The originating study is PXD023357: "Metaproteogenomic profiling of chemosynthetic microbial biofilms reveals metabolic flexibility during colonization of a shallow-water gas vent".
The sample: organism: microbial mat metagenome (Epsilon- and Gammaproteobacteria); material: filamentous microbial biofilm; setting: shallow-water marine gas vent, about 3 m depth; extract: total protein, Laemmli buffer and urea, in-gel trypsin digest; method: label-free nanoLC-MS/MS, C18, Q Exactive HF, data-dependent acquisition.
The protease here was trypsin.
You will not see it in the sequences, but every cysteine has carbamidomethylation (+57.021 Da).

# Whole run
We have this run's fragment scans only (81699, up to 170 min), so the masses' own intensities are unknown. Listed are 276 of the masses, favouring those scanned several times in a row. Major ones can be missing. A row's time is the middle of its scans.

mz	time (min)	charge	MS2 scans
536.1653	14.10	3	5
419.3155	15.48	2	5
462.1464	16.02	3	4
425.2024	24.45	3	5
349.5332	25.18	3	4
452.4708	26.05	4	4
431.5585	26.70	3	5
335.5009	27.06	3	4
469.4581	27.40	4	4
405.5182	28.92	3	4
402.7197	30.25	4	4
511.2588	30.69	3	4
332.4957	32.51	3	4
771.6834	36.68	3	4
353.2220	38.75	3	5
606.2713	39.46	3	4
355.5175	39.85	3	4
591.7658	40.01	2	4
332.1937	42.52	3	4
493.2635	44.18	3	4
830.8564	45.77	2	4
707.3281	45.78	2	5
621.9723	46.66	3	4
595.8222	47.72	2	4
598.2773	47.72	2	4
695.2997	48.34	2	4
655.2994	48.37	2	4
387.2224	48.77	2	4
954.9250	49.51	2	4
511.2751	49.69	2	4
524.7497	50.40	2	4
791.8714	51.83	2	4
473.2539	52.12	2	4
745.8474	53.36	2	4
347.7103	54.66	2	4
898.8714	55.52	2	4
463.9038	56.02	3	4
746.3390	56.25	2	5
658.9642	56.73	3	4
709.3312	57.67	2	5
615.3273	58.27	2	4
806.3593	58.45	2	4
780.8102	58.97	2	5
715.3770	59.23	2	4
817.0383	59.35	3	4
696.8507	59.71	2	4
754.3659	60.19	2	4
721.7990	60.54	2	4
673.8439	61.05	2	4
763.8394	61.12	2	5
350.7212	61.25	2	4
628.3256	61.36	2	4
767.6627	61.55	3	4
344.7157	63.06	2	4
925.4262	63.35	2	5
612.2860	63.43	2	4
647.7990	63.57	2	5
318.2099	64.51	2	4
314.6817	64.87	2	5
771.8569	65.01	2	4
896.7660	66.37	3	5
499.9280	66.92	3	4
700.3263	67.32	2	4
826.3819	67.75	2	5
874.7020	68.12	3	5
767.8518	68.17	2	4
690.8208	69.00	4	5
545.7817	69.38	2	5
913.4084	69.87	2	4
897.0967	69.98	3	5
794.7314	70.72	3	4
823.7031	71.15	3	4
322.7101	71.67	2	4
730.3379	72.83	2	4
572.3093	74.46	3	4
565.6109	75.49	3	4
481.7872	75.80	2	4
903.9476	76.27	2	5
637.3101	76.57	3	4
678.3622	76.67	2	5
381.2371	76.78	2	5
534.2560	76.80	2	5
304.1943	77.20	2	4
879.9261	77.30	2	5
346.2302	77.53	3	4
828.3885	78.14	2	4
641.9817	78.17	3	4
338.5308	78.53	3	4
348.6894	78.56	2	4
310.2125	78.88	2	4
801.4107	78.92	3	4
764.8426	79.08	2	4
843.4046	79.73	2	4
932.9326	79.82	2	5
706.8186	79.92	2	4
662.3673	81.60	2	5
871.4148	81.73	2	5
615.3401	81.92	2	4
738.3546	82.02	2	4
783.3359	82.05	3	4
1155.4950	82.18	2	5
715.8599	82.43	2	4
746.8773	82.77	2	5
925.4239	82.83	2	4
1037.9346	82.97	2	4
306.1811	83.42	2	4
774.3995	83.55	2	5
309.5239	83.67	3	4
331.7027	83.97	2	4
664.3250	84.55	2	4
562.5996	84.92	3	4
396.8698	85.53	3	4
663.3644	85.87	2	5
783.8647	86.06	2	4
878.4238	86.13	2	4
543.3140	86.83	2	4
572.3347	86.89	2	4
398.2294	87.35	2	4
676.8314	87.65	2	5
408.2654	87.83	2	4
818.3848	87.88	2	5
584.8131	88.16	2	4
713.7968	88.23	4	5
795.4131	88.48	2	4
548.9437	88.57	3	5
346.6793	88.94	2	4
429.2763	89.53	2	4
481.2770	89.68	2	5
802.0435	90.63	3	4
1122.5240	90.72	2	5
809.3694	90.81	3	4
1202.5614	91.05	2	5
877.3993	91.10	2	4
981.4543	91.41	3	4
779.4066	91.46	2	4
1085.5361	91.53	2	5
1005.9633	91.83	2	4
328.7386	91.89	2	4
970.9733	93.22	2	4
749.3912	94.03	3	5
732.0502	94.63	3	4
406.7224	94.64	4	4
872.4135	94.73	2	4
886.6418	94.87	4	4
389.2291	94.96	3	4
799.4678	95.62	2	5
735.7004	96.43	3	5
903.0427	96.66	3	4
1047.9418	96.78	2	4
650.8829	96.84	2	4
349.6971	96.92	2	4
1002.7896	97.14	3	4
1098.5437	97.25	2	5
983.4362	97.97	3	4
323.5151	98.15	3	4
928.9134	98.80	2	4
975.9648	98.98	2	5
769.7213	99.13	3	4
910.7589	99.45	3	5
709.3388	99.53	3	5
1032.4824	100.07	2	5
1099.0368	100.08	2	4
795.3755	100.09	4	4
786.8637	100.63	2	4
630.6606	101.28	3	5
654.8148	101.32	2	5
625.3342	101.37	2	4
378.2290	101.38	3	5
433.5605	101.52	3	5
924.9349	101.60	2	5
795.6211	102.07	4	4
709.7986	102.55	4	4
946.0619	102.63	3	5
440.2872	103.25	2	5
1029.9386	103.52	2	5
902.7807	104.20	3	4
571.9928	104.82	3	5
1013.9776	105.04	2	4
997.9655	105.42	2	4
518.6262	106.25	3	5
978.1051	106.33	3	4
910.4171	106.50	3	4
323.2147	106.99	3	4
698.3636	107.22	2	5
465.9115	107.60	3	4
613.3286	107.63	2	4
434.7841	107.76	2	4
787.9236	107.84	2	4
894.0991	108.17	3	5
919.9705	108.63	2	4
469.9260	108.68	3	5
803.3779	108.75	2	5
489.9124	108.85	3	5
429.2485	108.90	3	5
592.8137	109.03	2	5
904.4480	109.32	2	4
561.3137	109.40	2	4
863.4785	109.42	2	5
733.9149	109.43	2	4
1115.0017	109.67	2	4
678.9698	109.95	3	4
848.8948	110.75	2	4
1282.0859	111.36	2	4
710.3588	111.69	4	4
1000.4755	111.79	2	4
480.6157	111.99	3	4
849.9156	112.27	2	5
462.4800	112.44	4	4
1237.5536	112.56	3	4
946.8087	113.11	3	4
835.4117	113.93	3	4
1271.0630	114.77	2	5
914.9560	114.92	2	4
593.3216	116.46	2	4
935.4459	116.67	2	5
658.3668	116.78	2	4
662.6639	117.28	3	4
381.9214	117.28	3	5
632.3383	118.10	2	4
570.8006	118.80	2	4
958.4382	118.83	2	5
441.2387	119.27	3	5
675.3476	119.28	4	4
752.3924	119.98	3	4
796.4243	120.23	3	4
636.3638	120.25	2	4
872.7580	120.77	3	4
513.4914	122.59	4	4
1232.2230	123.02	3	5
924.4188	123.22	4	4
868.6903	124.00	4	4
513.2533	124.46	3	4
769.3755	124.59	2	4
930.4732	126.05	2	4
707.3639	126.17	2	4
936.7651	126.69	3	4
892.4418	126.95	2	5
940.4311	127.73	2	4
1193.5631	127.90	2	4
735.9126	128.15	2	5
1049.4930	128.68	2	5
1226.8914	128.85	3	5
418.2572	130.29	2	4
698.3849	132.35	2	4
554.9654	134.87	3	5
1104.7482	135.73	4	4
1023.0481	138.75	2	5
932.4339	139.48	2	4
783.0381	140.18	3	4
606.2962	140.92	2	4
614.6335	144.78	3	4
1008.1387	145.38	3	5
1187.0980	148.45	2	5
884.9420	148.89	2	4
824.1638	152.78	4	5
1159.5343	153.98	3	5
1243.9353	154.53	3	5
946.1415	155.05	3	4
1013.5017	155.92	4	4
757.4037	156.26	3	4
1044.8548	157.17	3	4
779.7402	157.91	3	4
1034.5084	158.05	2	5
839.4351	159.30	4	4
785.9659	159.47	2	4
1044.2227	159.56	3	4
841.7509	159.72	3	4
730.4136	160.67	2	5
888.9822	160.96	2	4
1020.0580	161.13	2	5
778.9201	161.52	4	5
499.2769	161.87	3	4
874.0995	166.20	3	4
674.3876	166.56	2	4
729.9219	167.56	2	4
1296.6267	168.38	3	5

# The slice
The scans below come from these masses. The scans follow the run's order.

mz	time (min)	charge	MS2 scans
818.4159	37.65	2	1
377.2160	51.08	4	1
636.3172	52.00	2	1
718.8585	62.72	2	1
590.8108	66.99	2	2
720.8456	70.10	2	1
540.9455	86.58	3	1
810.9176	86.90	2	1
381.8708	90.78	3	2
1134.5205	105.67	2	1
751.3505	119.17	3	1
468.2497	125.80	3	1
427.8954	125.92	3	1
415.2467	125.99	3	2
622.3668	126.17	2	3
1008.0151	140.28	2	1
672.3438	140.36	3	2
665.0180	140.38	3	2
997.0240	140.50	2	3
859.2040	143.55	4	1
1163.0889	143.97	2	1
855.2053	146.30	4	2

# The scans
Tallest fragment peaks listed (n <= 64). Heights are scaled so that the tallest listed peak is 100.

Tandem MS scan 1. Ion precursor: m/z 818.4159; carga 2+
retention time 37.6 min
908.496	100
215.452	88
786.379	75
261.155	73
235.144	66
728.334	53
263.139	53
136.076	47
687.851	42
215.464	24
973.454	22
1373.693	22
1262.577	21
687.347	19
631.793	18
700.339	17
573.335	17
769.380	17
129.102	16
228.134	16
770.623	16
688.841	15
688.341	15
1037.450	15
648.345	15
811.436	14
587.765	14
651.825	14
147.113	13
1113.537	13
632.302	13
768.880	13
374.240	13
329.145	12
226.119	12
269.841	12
Leading candidate: VYAGAEHPHTAQINK - high
Annotation:
y8: 908.496
y2: 261.155
a2: 235.144
b7: 728.334
b2: 263.139
imm(Y): 136.076
y13: 1373.693
b12: 1262.577
y13(2+): 687.347
b12(2+): 631.793
a7: 700.339
y5: 573.335
y14(2+) isotope: 769.380
y1-18: 129.102
int. IN: 228.134
b13(2+) isotope: 688.841
b13(2+): 688.341
int. PHTAQI: 648.345
y7: 811.436
y12(2+): 651.825
y1: 147.113
y14(2+): 768.880
y3: 374.240
int. AGAE: 329.145

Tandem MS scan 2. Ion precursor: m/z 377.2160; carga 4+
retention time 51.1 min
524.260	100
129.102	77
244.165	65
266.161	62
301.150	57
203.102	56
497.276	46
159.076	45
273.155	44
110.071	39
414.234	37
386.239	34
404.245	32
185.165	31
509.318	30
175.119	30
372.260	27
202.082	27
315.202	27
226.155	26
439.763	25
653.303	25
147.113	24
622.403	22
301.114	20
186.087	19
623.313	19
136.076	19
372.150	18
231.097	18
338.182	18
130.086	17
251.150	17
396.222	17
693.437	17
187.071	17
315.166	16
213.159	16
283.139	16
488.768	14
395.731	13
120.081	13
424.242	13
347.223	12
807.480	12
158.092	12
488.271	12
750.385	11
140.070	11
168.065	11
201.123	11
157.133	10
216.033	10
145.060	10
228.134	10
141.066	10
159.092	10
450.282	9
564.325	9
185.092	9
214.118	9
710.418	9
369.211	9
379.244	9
Leading candidate: VLSGGVDANALHKPK - high
Annotation:
y1-18: 129.102
y2: 244.165
int. SGGV: 301.150
y9(2+): 497.276
imm(H): 110.071
b5: 414.234
a5: 386.239
y7(2+): 404.245
a2: 185.165
y4: 509.318
y3: 372.260
int. SGG: 202.082
y2-18: 226.155
y8(2+): 439.763
y1: 147.113
y5: 622.403
int. DAN: 301.114
int. DANA: 372.150
y1-17: 130.086
b5-18: 396.222
y6: 693.437
int. LSGG: 315.166
b2: 213.159
y9-17(2+): 488.768
y7-17(2+): 395.731
y6(2+): 347.223
y7: 807.480
y9-18(2+): 488.271
int. ALHK: 450.282
int. GGV: 214.118
int. LHK: 379.244

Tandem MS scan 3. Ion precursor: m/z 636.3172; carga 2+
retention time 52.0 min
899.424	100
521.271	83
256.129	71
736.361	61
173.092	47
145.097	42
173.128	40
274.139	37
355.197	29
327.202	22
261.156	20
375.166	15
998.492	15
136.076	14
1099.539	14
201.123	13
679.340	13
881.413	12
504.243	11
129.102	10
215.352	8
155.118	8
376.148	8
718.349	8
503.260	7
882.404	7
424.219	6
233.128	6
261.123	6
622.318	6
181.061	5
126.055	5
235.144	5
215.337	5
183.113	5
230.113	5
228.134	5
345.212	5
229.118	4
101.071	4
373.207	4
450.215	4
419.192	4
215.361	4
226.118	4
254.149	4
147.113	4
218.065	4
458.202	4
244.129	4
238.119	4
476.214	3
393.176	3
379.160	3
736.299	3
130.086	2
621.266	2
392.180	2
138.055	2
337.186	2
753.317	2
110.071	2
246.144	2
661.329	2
Leading candidate: TATVYGGTPYNK - high
Annotation:
y8: 899.424
y4: 521.271
b3-18: 256.129
y7: 736.361
b2: 173.092
a2: 145.097
int. TV-28: 173.128
b3: 274.139
b4-18: 355.197
y2: 261.156
int. PYN: 375.166
y9: 998.492
imm(Y): 136.076
y10: 1099.539
int. TV: 201.123
y6: 679.340
y8-18: 881.413
y4-17: 504.243
y1-18: 129.102
y7-18: 718.349
y4-18: 503.260
y8-17: 882.404
y3: 424.219
int. PY-28: 233.128
int. PY: 261.123
y5: 622.318
int. TV-18: 183.113
a4: 345.212
b4: 373.207
y8(2+): 450.215
int. GTPY: 419.192
y1: 147.113
y2-17: 244.129
int. TPYN: 476.214
int. YGGT: 379.160
y1-17: 130.086
a3: 246.144
y6-18: 661.329

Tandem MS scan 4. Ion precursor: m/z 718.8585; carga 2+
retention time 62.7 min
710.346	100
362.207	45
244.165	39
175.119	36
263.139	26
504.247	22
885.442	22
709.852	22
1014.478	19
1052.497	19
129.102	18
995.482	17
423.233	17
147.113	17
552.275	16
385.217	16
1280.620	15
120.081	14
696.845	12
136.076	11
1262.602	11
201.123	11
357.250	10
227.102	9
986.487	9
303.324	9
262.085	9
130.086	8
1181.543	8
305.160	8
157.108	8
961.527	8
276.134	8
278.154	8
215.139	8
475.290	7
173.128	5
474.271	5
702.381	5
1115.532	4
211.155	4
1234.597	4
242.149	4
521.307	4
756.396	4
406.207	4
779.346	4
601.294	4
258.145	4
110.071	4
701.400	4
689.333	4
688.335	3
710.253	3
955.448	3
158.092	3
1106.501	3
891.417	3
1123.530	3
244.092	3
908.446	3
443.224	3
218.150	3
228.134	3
Leading candidate: RVEGSNLEETFR - high
Annotation:
prec-17(2+): 710.346
y1: 175.119
b8: 885.442
prec-18(2+): 709.852
b9: 1014.478
y9: 1052.497
y8: 995.482
y3: 423.233
y4: 552.275
b3: 385.217
y11: 1280.620
imm(F): 120.081
b11: 1262.602
a9: 986.487
y10: 1181.543
y2-17: 305.160
y1-18: 157.108
b10: 1115.532
a11: 1234.597
b7: 756.396
y3-17: 406.207
y1-17: 158.092
y7-17: 891.417
y7: 908.446
b8(2+): 443.224
int. NL: 228.134

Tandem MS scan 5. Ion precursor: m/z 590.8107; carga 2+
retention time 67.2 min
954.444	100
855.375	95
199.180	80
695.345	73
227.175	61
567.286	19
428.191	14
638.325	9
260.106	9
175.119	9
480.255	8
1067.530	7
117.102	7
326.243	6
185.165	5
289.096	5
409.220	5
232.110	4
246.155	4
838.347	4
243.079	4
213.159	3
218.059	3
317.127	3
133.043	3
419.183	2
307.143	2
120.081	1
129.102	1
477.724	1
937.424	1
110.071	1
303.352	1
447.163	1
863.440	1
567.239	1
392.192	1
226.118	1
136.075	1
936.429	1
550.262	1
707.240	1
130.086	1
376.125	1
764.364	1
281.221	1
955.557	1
Leading candidate: IIVCGASAYAR - high
Annotation:
y9: 954.444
y8: 855.375
a2: 199.180
y7: 695.345
b2: 227.175
y5: 567.286
y8(2+): 428.191
y6: 638.325
int. VC: 260.106
y1: 175.119
y4: 480.255
y10: 1067.530
b3: 326.243
int. IV-28: 185.165
int. CGA: 289.096
y3: 409.220
int. VC-28: 232.110
y2: 246.155
y8-17: 838.347
int. IV: 213.159
int. CG: 218.059
int. VCG: 317.127
imm(C(cam)): 133.043
y8-18(2+): 419.183
y9(2+): 477.724
y9-17: 937.424
y3-17: 392.192
imm(Y): 136.075
y9-18: 936.429
y5-17: 550.262
int. CGAS: 376.125

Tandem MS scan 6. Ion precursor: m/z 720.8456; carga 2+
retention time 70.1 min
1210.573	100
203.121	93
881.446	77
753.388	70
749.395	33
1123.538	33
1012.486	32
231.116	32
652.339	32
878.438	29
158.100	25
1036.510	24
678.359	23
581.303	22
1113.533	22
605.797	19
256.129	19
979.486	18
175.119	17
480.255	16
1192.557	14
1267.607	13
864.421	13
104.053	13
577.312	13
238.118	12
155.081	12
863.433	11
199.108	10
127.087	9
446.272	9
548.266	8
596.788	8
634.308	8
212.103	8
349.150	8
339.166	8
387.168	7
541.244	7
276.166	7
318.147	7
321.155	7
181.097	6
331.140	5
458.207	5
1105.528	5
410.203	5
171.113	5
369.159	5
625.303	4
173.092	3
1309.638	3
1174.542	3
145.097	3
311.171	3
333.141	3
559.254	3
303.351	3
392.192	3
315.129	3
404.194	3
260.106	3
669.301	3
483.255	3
Leading candidate: MVSSGTEATMSAIR - low; or MVSSGTEATMSALR - low
Annotation for the leading candidate:
y12: 1210.573
a2: 203.121
y7: 749.395
y11: 1123.538
b2: 231.116
y8: 878.438
y10: 1036.510
y6: 678.359
y9: 979.486
y1: 175.119
y12-18: 1192.557
imm(M): 104.053
y5: 577.312
int. AT-18: 155.081
y4: 446.272
y12-18(2+): 596.788
b4-18: 387.168
b3: 318.147
y11-18: 1105.528
int. AT: 173.092
y13: 1309.638
int. AT-28: 145.097
int. SSGT: 333.141

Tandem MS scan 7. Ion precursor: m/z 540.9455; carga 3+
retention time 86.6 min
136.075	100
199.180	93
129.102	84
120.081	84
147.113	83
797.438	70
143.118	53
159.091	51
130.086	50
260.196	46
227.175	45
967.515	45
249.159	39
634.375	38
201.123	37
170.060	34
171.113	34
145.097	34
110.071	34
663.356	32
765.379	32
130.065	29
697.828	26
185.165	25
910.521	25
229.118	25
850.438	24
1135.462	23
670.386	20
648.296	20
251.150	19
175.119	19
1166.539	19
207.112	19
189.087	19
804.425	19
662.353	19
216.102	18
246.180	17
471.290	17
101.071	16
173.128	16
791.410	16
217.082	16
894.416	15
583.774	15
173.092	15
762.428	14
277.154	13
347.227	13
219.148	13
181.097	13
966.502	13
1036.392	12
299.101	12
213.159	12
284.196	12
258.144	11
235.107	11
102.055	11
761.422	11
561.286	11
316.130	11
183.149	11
Leading candidate: ILVENSDGFRDDLK - fairly high
Annotation:
a2: 199.180
y1-18: 129.102
imm(F): 120.081
y1: 147.113
y1-17: 130.086
y2: 260.196
b2: 227.175
y12(2+): 697.828
y7: 850.438
y11(2+): 648.296
y10: 1166.539
y10(2+): 583.774
imm(E): 102.055

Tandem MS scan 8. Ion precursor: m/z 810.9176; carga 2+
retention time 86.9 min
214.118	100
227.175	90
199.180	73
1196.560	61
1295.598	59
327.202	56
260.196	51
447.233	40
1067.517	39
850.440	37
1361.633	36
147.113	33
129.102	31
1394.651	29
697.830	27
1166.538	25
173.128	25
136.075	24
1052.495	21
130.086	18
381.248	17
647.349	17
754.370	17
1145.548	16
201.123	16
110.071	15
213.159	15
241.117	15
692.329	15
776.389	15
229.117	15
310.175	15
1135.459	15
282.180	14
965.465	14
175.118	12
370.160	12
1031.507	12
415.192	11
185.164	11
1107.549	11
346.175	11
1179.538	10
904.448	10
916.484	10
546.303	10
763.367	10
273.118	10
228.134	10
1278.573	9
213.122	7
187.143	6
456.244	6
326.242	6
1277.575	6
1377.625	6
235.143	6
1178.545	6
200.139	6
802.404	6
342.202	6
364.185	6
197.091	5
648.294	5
Same neutral mass as scan 7, at another charge and at about the same time. Shared peaks include scan 7's b2, y1, y2, y7, y10, y11(2+) and y12(2+).
Leading candidate: ILVENSDGFRDDLK - high
Annotation:
b2: 227.175
a2: 199.180
y2: 260.196
y7: 850.440
b12: 1361.633
y1: 147.113
y1-18: 129.102
y12: 1394.651
y12(2+): 697.830
y10: 1166.538
y9: 1052.495
y1-17: 130.086
y13(2+): 754.370
int. VE-28: 201.123
int. LV: 213.159
y6-17: 776.389
int. VE: 229.117
y8: 965.465
int. LV-28: 185.164
y11-18 isotope: 1278.573
int. LVEN: 456.244
b3: 326.242
y11-18: 1277.575
y12-17: 1377.625
prec-17(2+): 802.404
int. LVE: 342.202
y11(2+): 648.294

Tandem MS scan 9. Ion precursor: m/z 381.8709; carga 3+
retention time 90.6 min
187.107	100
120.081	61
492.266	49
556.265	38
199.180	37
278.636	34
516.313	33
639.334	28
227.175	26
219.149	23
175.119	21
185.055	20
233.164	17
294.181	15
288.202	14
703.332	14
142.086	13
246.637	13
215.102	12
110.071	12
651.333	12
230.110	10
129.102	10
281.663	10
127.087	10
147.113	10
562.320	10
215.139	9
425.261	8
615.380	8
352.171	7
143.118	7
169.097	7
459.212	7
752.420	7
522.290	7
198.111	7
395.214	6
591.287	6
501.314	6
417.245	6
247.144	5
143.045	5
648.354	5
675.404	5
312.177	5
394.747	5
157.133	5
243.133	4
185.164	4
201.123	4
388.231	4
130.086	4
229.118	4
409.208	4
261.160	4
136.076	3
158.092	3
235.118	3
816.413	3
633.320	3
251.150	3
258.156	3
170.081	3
Leading candidate: DVLLFPHM[+15.9949]R - low; or DVILFPHM[+15.9949]R - low
Annotation for the leading candidate:
a2: 187.107
imm(F): 120.081
y4-64: 492.266
y4: 556.265
y4(2+): 278.636
y5-64: 639.334
y1: 175.119
y5: 703.332
y4-64(2+): 246.637
b2: 215.102
imm(H): 110.071
y3(2+): 230.110
y5(2+): 352.171
y3: 459.212
y6-64: 752.420
y3-64(2+): 198.111
y3-64: 395.214
y1-17: 158.092
y6: 816.413
y2-64: 258.156

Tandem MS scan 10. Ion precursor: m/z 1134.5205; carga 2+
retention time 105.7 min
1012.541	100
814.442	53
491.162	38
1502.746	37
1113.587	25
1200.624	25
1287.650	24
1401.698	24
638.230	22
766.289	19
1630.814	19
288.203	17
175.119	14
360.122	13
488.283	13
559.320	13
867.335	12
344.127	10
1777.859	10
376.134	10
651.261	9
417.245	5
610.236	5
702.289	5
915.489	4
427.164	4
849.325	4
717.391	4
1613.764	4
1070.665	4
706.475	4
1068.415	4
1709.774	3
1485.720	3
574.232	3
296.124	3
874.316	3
Leading candidate: DPM[+15.9949]MFQTNSATP[+15.9949]TPSAAAEIR - medium; or DPMM[+15.9949]FQTNSATP[+15.9949]TPSAAAEIR - very low
Annotation for the leading candidate:
y8: 814.442
b4: 491.162
y15: 1502.746
y12: 1200.624
y13: 1287.650
y14: 1401.698
b5: 638.230
b6: 766.289
y16: 1630.814
y2: 288.203
y1: 175.119
b3: 360.122
y4: 488.283
y5: 559.320
b7: 867.335
y17: 1777.859
int. PM[+15.9949]M: 376.134
int. PM[+15.9949]MFQ: 651.261
y3: 417.245
a5: 610.236
b6-64: 702.289
y9: 915.489
b4-64: 427.164
b7-18: 849.325
y7: 717.391
y16-17: 1613.764
b9: 1068.415
y15-17: 1485.720
b5-64: 574.232
b3-64: 296.124

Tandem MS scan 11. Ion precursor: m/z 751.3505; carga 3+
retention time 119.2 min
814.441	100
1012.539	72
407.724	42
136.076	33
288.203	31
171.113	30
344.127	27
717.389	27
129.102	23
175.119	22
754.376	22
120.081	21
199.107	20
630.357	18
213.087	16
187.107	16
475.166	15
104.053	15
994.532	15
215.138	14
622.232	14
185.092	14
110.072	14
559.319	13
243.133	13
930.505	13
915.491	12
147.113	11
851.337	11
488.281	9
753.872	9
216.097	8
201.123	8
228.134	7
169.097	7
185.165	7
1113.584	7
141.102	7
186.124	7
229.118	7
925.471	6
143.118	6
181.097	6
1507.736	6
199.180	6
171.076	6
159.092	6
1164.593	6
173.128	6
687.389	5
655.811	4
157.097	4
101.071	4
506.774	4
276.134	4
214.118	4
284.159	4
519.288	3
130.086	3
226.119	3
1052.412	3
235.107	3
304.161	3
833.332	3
Leading candidate: DPMM[+15.9949]FQTNSATPTPSAAAEIR - fairly high; or DPM[+15.9949]MFQTNSATPTPSAAAEIR - very low
Annotation for the leading candidate:
y8: 814.441
y10: 1012.539
y8(2+): 407.724
y2: 288.203
int. TP-28: 171.113
b3: 344.127
y7: 717.389
y1: 175.119
imm(F): 120.081
int. TP: 199.107
y6: 630.357
b2: 213.087
imm(M): 104.053
y10-18: 994.532
int. EI-28: 215.138
a2: 185.092
y5: 559.319
int. EI: 243.133
y9: 915.491
y4: 488.281
int. TN: 216.097
y11: 1113.584
int. TP-18: 181.097
imm(Q): 101.071
y10(2+): 506.774
int. FQ: 276.134
int. AAA: 214.118

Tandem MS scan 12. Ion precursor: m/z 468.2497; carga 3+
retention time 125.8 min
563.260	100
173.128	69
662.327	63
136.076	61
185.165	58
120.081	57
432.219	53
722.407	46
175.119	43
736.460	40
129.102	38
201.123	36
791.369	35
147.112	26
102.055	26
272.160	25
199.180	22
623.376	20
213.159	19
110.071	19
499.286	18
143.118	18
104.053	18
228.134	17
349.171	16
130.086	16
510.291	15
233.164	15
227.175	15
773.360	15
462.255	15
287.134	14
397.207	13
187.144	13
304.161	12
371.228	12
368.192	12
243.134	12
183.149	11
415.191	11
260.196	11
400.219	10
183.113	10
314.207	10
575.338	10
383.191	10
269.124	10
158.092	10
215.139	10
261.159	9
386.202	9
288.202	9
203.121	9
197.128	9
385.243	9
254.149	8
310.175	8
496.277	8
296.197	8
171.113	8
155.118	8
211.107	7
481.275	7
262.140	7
Leading candidate: VQSALLEVMQER - high
Annotation:
y4: 563.260
y5: 662.327
y3: 432.219
y1: 175.119
y6: 791.369
imm(E): 102.055
int. SAL: 272.160
b5: 499.286
imm(M): 104.053
b2: 228.134
y6-18: 773.360
y2-17: 287.134
y2: 304.161
b4-18: 368.192
y3-17: 415.191
int. QSAL: 400.219
y1-17: 158.092
b4: 386.202
int. SALL: 385.243
int. SAL-18: 254.149
b2-17: 211.107
b5-18: 481.275

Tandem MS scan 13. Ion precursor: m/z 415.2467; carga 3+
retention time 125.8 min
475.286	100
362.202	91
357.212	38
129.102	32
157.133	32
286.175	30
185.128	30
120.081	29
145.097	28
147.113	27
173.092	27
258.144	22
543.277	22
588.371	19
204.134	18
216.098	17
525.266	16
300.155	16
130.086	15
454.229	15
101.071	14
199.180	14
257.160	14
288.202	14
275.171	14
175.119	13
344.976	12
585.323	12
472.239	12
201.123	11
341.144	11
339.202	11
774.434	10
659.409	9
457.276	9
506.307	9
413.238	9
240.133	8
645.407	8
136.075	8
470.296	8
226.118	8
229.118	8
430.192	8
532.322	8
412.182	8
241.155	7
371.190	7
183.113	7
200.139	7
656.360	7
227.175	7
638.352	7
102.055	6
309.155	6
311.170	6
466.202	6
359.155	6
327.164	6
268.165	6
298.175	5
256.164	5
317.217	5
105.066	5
Leading candidate: TAIAIDAIISQK - high
Annotation:
y4: 475.286
y3: 362.202
b4: 357.212
y1-18: 129.102
int. AI-28: 157.133
b3: 286.175
int. AI: 185.128
a2: 145.097
y1: 147.113
b2: 173.092
y2-17: 258.144
y5: 588.371
int. SQ: 216.098
int. AID: 300.155
y1-17: 130.086
imm(Q): 101.071
int. II-28: 199.180
y2-18: 257.160
y2: 275.171
b6: 585.323
int. IS: 201.123
b4-18: 339.202
y7: 774.434
y6: 659.409
y4-18: 457.276
int. IAID: 413.238
b5: 470.296
int. ID: 229.118
int. AIDA: 371.190
int. IS-18: 183.113
b7: 656.360
int. II: 227.175
b7-18: 638.352
b3-18: 268.165
int. AIA: 256.164

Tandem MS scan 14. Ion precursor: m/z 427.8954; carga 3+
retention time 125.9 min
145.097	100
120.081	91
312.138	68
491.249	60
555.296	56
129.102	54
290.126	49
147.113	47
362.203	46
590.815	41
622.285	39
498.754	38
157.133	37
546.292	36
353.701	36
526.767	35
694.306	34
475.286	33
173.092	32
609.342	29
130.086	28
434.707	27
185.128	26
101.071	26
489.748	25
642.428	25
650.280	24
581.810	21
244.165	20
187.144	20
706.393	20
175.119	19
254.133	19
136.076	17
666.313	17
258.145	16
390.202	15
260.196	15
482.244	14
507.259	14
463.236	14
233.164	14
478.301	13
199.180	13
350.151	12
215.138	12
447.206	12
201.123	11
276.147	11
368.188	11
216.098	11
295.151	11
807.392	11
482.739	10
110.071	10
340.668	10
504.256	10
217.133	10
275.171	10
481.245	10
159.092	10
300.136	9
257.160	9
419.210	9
Compared with scan 13, the neutral mass is about 37.95 Da heavier. The peaks in common include scan 13's b2, y1, y2, y3 and y4. Shifted by that mass: that scan's b7 to 694.306.
Leading candidate: TAIAIDAIISQK with a calcium ion in place of two protons (+37.947 Da); the site is not settled - fairly high
Annotation:
a2: 145.097
y10(2+): 555.296
y1-18: 129.102
y1: 147.113
y3: 362.203
y11(2+): 590.815
y9(2+): 498.754
y10-18(2+): 546.292
b7: 694.306
y4: 475.286
b2: 173.092
y1-17: 130.086
imm(Q): 101.071
y9-18(2+): 489.748
y11-18(2+): 581.810
a7: 666.313
y2-17: 258.145
y8(2+): 463.236
b8: 807.392
y2: 275.171
y2-18: 257.160

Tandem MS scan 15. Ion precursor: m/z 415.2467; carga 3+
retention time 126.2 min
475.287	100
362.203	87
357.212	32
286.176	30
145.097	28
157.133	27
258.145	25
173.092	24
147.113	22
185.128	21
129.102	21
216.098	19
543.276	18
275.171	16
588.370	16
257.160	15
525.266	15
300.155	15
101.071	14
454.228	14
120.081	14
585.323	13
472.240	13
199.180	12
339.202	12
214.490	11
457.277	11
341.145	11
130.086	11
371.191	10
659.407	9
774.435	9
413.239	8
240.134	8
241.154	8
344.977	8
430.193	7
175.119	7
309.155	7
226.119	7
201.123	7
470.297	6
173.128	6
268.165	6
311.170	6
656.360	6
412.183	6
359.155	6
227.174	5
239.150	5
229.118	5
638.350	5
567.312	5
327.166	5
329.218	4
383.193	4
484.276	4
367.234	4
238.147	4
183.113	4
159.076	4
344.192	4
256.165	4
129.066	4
The same precursor as scan 13 and at about the same time. Shared peaks include scan 13's b7, y1, y2, y3, y4, y5, y6 and y7.
Leading candidate: TAIAIDAIISQK - high
Annotation:
y4: 475.287
y3: 362.203
b4: 357.212
b3: 286.176
a2: 145.097
int. AI-28: 157.133
y2-17: 258.145
b2: 173.092
y1: 147.113
int. AI: 185.128
y1-18: 129.102
int. SQ: 216.098
y2: 275.171
y5: 588.370
y2-18: 257.160
int. AID: 300.155
imm(Q): 101.071
b6: 585.323
int. II-28: 199.180
b4-18: 339.202
y4-18: 457.277
y1-17: 130.086
int. AIDA: 371.191
y6: 659.407
y7: 774.435
int. IAID: 413.239
int. IS: 201.123
b5: 470.297
int. IS-28: 173.128
b3-18: 268.165
b7: 656.360
int. II: 227.174
int. ID: 229.118
b7-18: 638.350
b6-18: 567.312
a4: 329.218
y4(2+): 238.147
int. IS-18: 183.113
y3-18: 344.192
int. AIA: 256.165

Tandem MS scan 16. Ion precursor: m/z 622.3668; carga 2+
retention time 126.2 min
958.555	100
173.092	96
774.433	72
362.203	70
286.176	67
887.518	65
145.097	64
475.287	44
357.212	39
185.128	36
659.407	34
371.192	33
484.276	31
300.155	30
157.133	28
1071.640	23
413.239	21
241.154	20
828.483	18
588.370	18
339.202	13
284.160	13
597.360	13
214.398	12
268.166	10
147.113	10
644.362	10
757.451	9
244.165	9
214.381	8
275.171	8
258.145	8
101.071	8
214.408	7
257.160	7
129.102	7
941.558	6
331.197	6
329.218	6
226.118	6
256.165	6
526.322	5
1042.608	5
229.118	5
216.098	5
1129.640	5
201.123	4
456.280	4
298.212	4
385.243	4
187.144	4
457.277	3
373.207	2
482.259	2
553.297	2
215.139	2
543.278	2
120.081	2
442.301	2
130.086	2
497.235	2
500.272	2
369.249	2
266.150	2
The same neutral mass as scan 13, in a different charge state and at about the same time. The peaks in common include that scan's b4, y1, y2, y3, y4, y5, y6 and y7.
Leading candidate: TAIAIDAIISQK - high
Annotation:
y9: 958.555
b2: 173.092
y7: 774.433
y3: 362.203
b3: 286.176
y8: 887.518
a2: 145.097
y4: 475.287
b4: 357.212
int. AI: 185.128
y6: 659.407
int. AIDA: 371.192
int. AID: 300.155
int. AI-28: 157.133
y10: 1071.640
int. IAID: 413.239
y5: 588.370
b4-18: 339.202
b3-18: 268.166
y1: 147.113
y2: 275.171
y2-17: 258.145
imm(Q): 101.071
y2-18: 257.160
y1-18: 129.102
a4: 329.218
int. AIA: 256.165
int. ID: 229.118
int. SQ: 216.098
int. IS: 201.123
int. IAI: 298.212
int. AIIS: 385.243
y4-18: 457.277
y1-17: 130.086
int. AIAI: 369.249

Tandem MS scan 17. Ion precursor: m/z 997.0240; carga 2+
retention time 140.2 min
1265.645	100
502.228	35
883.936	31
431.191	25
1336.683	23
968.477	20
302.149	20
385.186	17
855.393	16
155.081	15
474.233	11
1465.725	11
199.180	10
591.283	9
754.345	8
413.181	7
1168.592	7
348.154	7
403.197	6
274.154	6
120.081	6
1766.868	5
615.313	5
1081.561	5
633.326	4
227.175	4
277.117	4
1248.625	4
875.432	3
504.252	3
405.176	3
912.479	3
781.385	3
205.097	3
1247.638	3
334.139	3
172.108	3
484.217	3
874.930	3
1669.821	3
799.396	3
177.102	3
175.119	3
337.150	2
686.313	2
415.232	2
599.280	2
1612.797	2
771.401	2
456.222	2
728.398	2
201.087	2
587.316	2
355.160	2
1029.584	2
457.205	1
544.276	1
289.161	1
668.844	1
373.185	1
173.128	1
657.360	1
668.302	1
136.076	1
Leading candidate: LIPGFEAPSILTYSSQNR - high
Annotation:
y11: 1265.645
int. PGFEA: 502.228
y16(2+): 883.936
int. PGFE: 431.191
y12: 1336.683
y8: 968.477
int. PGF: 302.149
y7: 855.393
int. PG: 155.081
y13: 1465.725
a2: 199.180
y5: 591.283
y6: 754.345
y10: 1168.592
int. FEA: 348.154
imm(F): 120.081
y16: 1766.868
y9: 1081.561
y11(2+): 633.326
b2: 227.175
int. FE: 277.117
y11-17: 1248.625
y16-17(2+): 875.432
y4: 504.252
int. GFEA: 405.176
b9: 912.479
int. GF: 205.097
y11-18: 1247.638
int. GFE: 334.139
y16-18(2+): 874.930
y15: 1669.821
int. GF-28: 177.102
y1: 175.119
int. IPGF: 415.232
int. PGFEAP: 599.280
y14: 1612.797
b7: 728.398
int. EA: 201.087
y2: 289.161
y12(2+): 668.844
b6: 657.360
imm(Y): 136.076

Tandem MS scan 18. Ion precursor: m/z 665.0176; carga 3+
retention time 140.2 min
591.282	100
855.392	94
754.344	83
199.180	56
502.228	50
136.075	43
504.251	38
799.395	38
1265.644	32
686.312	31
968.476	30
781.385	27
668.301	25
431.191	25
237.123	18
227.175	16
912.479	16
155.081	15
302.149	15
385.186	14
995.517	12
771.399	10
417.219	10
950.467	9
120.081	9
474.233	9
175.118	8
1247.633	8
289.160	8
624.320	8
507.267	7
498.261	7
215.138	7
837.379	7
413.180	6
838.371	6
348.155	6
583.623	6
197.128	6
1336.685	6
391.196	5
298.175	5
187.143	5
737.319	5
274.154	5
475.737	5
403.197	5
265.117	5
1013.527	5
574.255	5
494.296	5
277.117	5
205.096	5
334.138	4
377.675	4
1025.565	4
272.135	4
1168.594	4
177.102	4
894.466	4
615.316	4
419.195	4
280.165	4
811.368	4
Same neutral mass as scan 17, in a different charge state and at about the same time. Recurring here: scan 17's y4, y5, y6, y7, y8, y10, y11 and y12.
Leading candidate: LIPGFEAPSILTYSSQNR - high
Annotation:
y5: 591.282
y7: 855.392
y6: 754.344
a2: 199.180
int. PGFEA: 502.228
imm(Y): 136.075
y4: 504.251
y11: 1265.644
y8: 968.476
int. PGFE: 431.191
int. TY-28: 237.123
b2: 227.175
b9: 912.479
int. PG: 155.081
int. PGF: 302.149
y3: 417.219
y8-18: 950.467
imm(F): 120.081
y1: 175.118
y11-18: 1247.633
y2: 289.160
y11-18(2+): 624.320
int. LT: 215.138
y7-18: 837.379
y7-17: 838.371
int. FEA: 348.155
int. LT-18: 197.128
y12: 1336.685
int. PSI: 298.175
int. LT-28: 187.143
y6-17: 737.319
y8-18(2+): 475.737
int. TY: 265.117
y5-17: 574.255
int. FE: 277.117
int. GF: 205.096
int. GFE: 334.138
y6(2+): 377.675
b10: 1025.565
y2-17: 272.135
y10: 1168.594
int. GF-28: 177.102
b9-18: 894.466
y7-18(2+): 419.195
int. PSI-18: 280.165

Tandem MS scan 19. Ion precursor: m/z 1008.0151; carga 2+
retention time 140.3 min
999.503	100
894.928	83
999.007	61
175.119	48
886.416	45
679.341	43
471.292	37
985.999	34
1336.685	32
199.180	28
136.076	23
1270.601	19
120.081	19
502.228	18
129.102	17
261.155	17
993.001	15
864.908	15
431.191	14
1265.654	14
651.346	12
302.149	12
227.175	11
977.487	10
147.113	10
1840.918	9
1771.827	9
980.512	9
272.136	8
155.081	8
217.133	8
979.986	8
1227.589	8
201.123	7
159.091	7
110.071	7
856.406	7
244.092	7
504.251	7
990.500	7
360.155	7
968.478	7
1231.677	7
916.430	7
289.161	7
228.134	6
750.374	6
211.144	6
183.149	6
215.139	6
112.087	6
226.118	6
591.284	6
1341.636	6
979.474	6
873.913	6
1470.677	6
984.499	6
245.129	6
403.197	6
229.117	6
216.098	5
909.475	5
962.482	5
Leading candidate: LIPGFEAPSILTYSSQNR and a sodium ion in place of a proton (+21.982 Da), position not fixed by the fragments - low
Annotation:
prec-17(2+): 999.503
y16(2+): 894.928
prec-18(2+): 999.007
y1: 175.119
y16-17(2+): 886.416
b6: 679.341
y12: 1336.685
a2: 199.180
imm(Y): 136.076
imm(F): 120.081
y11: 1265.654
a6: 651.346
int. PGF: 302.149
b2: 227.175
b17: 1840.918
y16-17: 1771.827
y2-17: 272.136
int. PG: 155.081
int. SI: 201.123
y4: 504.251
y8: 968.478
y2: 289.161
b7: 750.374
int. IP: 211.144
int. IP-28: 183.149
int. LT: 215.139
imm(R-17): 112.087
y5: 591.284
y13-17: 1470.677
int. SQ: 216.098

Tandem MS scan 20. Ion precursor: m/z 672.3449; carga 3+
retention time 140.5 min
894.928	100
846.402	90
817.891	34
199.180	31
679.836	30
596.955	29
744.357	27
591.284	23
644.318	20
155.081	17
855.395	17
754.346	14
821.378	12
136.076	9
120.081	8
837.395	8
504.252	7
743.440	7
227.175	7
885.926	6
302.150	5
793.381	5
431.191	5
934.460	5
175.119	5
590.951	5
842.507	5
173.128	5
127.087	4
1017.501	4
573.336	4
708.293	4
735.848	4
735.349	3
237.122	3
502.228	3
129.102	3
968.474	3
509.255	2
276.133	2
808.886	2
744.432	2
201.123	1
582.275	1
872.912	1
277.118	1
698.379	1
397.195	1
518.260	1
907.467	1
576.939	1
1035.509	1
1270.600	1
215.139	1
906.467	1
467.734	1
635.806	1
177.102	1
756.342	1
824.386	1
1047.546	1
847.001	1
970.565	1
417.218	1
Leading candidate: no peptide assigned

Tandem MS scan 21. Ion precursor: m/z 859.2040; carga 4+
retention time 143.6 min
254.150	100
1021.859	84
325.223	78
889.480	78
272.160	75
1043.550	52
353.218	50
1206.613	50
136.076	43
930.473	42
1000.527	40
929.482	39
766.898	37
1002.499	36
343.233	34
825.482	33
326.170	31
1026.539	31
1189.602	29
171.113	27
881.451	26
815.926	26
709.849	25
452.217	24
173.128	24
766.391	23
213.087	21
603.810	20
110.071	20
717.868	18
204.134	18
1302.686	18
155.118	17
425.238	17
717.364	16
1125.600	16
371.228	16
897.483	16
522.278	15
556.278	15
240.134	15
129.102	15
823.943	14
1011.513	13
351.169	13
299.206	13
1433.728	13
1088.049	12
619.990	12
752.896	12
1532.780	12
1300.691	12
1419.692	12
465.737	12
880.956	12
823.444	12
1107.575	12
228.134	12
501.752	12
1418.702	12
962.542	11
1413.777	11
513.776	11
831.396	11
Leading candidate: none found

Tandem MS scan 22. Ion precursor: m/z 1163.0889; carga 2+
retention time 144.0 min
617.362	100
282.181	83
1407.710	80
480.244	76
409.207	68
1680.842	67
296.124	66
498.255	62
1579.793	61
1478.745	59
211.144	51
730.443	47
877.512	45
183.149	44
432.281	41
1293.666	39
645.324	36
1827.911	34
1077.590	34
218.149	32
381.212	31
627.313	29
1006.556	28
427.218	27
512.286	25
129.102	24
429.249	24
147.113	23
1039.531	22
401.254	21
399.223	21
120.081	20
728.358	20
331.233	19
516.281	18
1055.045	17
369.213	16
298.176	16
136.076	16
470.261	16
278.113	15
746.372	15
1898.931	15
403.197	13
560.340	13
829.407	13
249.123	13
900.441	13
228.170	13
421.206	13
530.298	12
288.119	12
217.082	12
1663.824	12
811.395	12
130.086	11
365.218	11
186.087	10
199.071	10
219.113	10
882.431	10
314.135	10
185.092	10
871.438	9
Leading candidate: not identified

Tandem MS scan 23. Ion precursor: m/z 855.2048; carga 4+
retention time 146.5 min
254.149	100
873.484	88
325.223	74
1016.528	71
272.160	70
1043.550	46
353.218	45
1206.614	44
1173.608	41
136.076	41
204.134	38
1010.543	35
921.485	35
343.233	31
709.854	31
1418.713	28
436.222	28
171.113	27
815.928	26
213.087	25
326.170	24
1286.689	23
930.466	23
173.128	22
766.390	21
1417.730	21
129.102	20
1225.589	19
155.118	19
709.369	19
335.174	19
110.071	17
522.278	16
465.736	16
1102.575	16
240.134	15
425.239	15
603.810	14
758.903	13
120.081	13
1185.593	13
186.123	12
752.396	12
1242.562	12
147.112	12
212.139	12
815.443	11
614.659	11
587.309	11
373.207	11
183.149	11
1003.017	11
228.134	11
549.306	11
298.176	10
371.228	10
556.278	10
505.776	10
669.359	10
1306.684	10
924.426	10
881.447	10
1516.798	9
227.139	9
Leading candidate: no peptide assigned

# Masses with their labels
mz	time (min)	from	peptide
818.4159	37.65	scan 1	VYAGAEHPHTAQINK
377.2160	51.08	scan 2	VLSGGVDANALHKPK
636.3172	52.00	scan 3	TATVYGGTPYNK
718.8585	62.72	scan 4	RVEGSNLEETFR
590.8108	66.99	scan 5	IIVCGASAYAR
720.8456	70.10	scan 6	MVSSGTEATMSAIR (I or L uncertain)
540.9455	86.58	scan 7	ILVENSDGFRDDLK
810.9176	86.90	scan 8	ILVENSDGFRDDLK
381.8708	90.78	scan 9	DVLLFPHM[+15.9949]R (I or L uncertain)
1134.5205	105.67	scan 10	DPM[+15.9949]MFQTNSATP[+15.9949]TPSAAAEIR (site uncertain)
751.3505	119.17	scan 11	DPMM[+15.9949]FQTNSATPTPSAAAEIR (site uncertain)
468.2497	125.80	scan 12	VQSALLEVMQER
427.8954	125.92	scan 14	TAIAIDAIISQK with a calcium ion in place of two protons (+37.947 Da) (unlocalised)
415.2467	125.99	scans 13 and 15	TAIAIDAIISQK
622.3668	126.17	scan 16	TAIAIDAIISQK
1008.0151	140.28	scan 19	LIPGFEAPSILTYSSQNR plus a sodium ion in place of a proton (+21.982 Da), site not determined (only a guess)
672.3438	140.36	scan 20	unassigned
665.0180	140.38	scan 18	LIPGFEAPSILTYSSQNR
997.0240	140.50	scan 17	LIPGFEAPSILTYSSQNR
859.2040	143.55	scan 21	unassigned
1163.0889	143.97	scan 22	unassigned
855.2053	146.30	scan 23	unassigned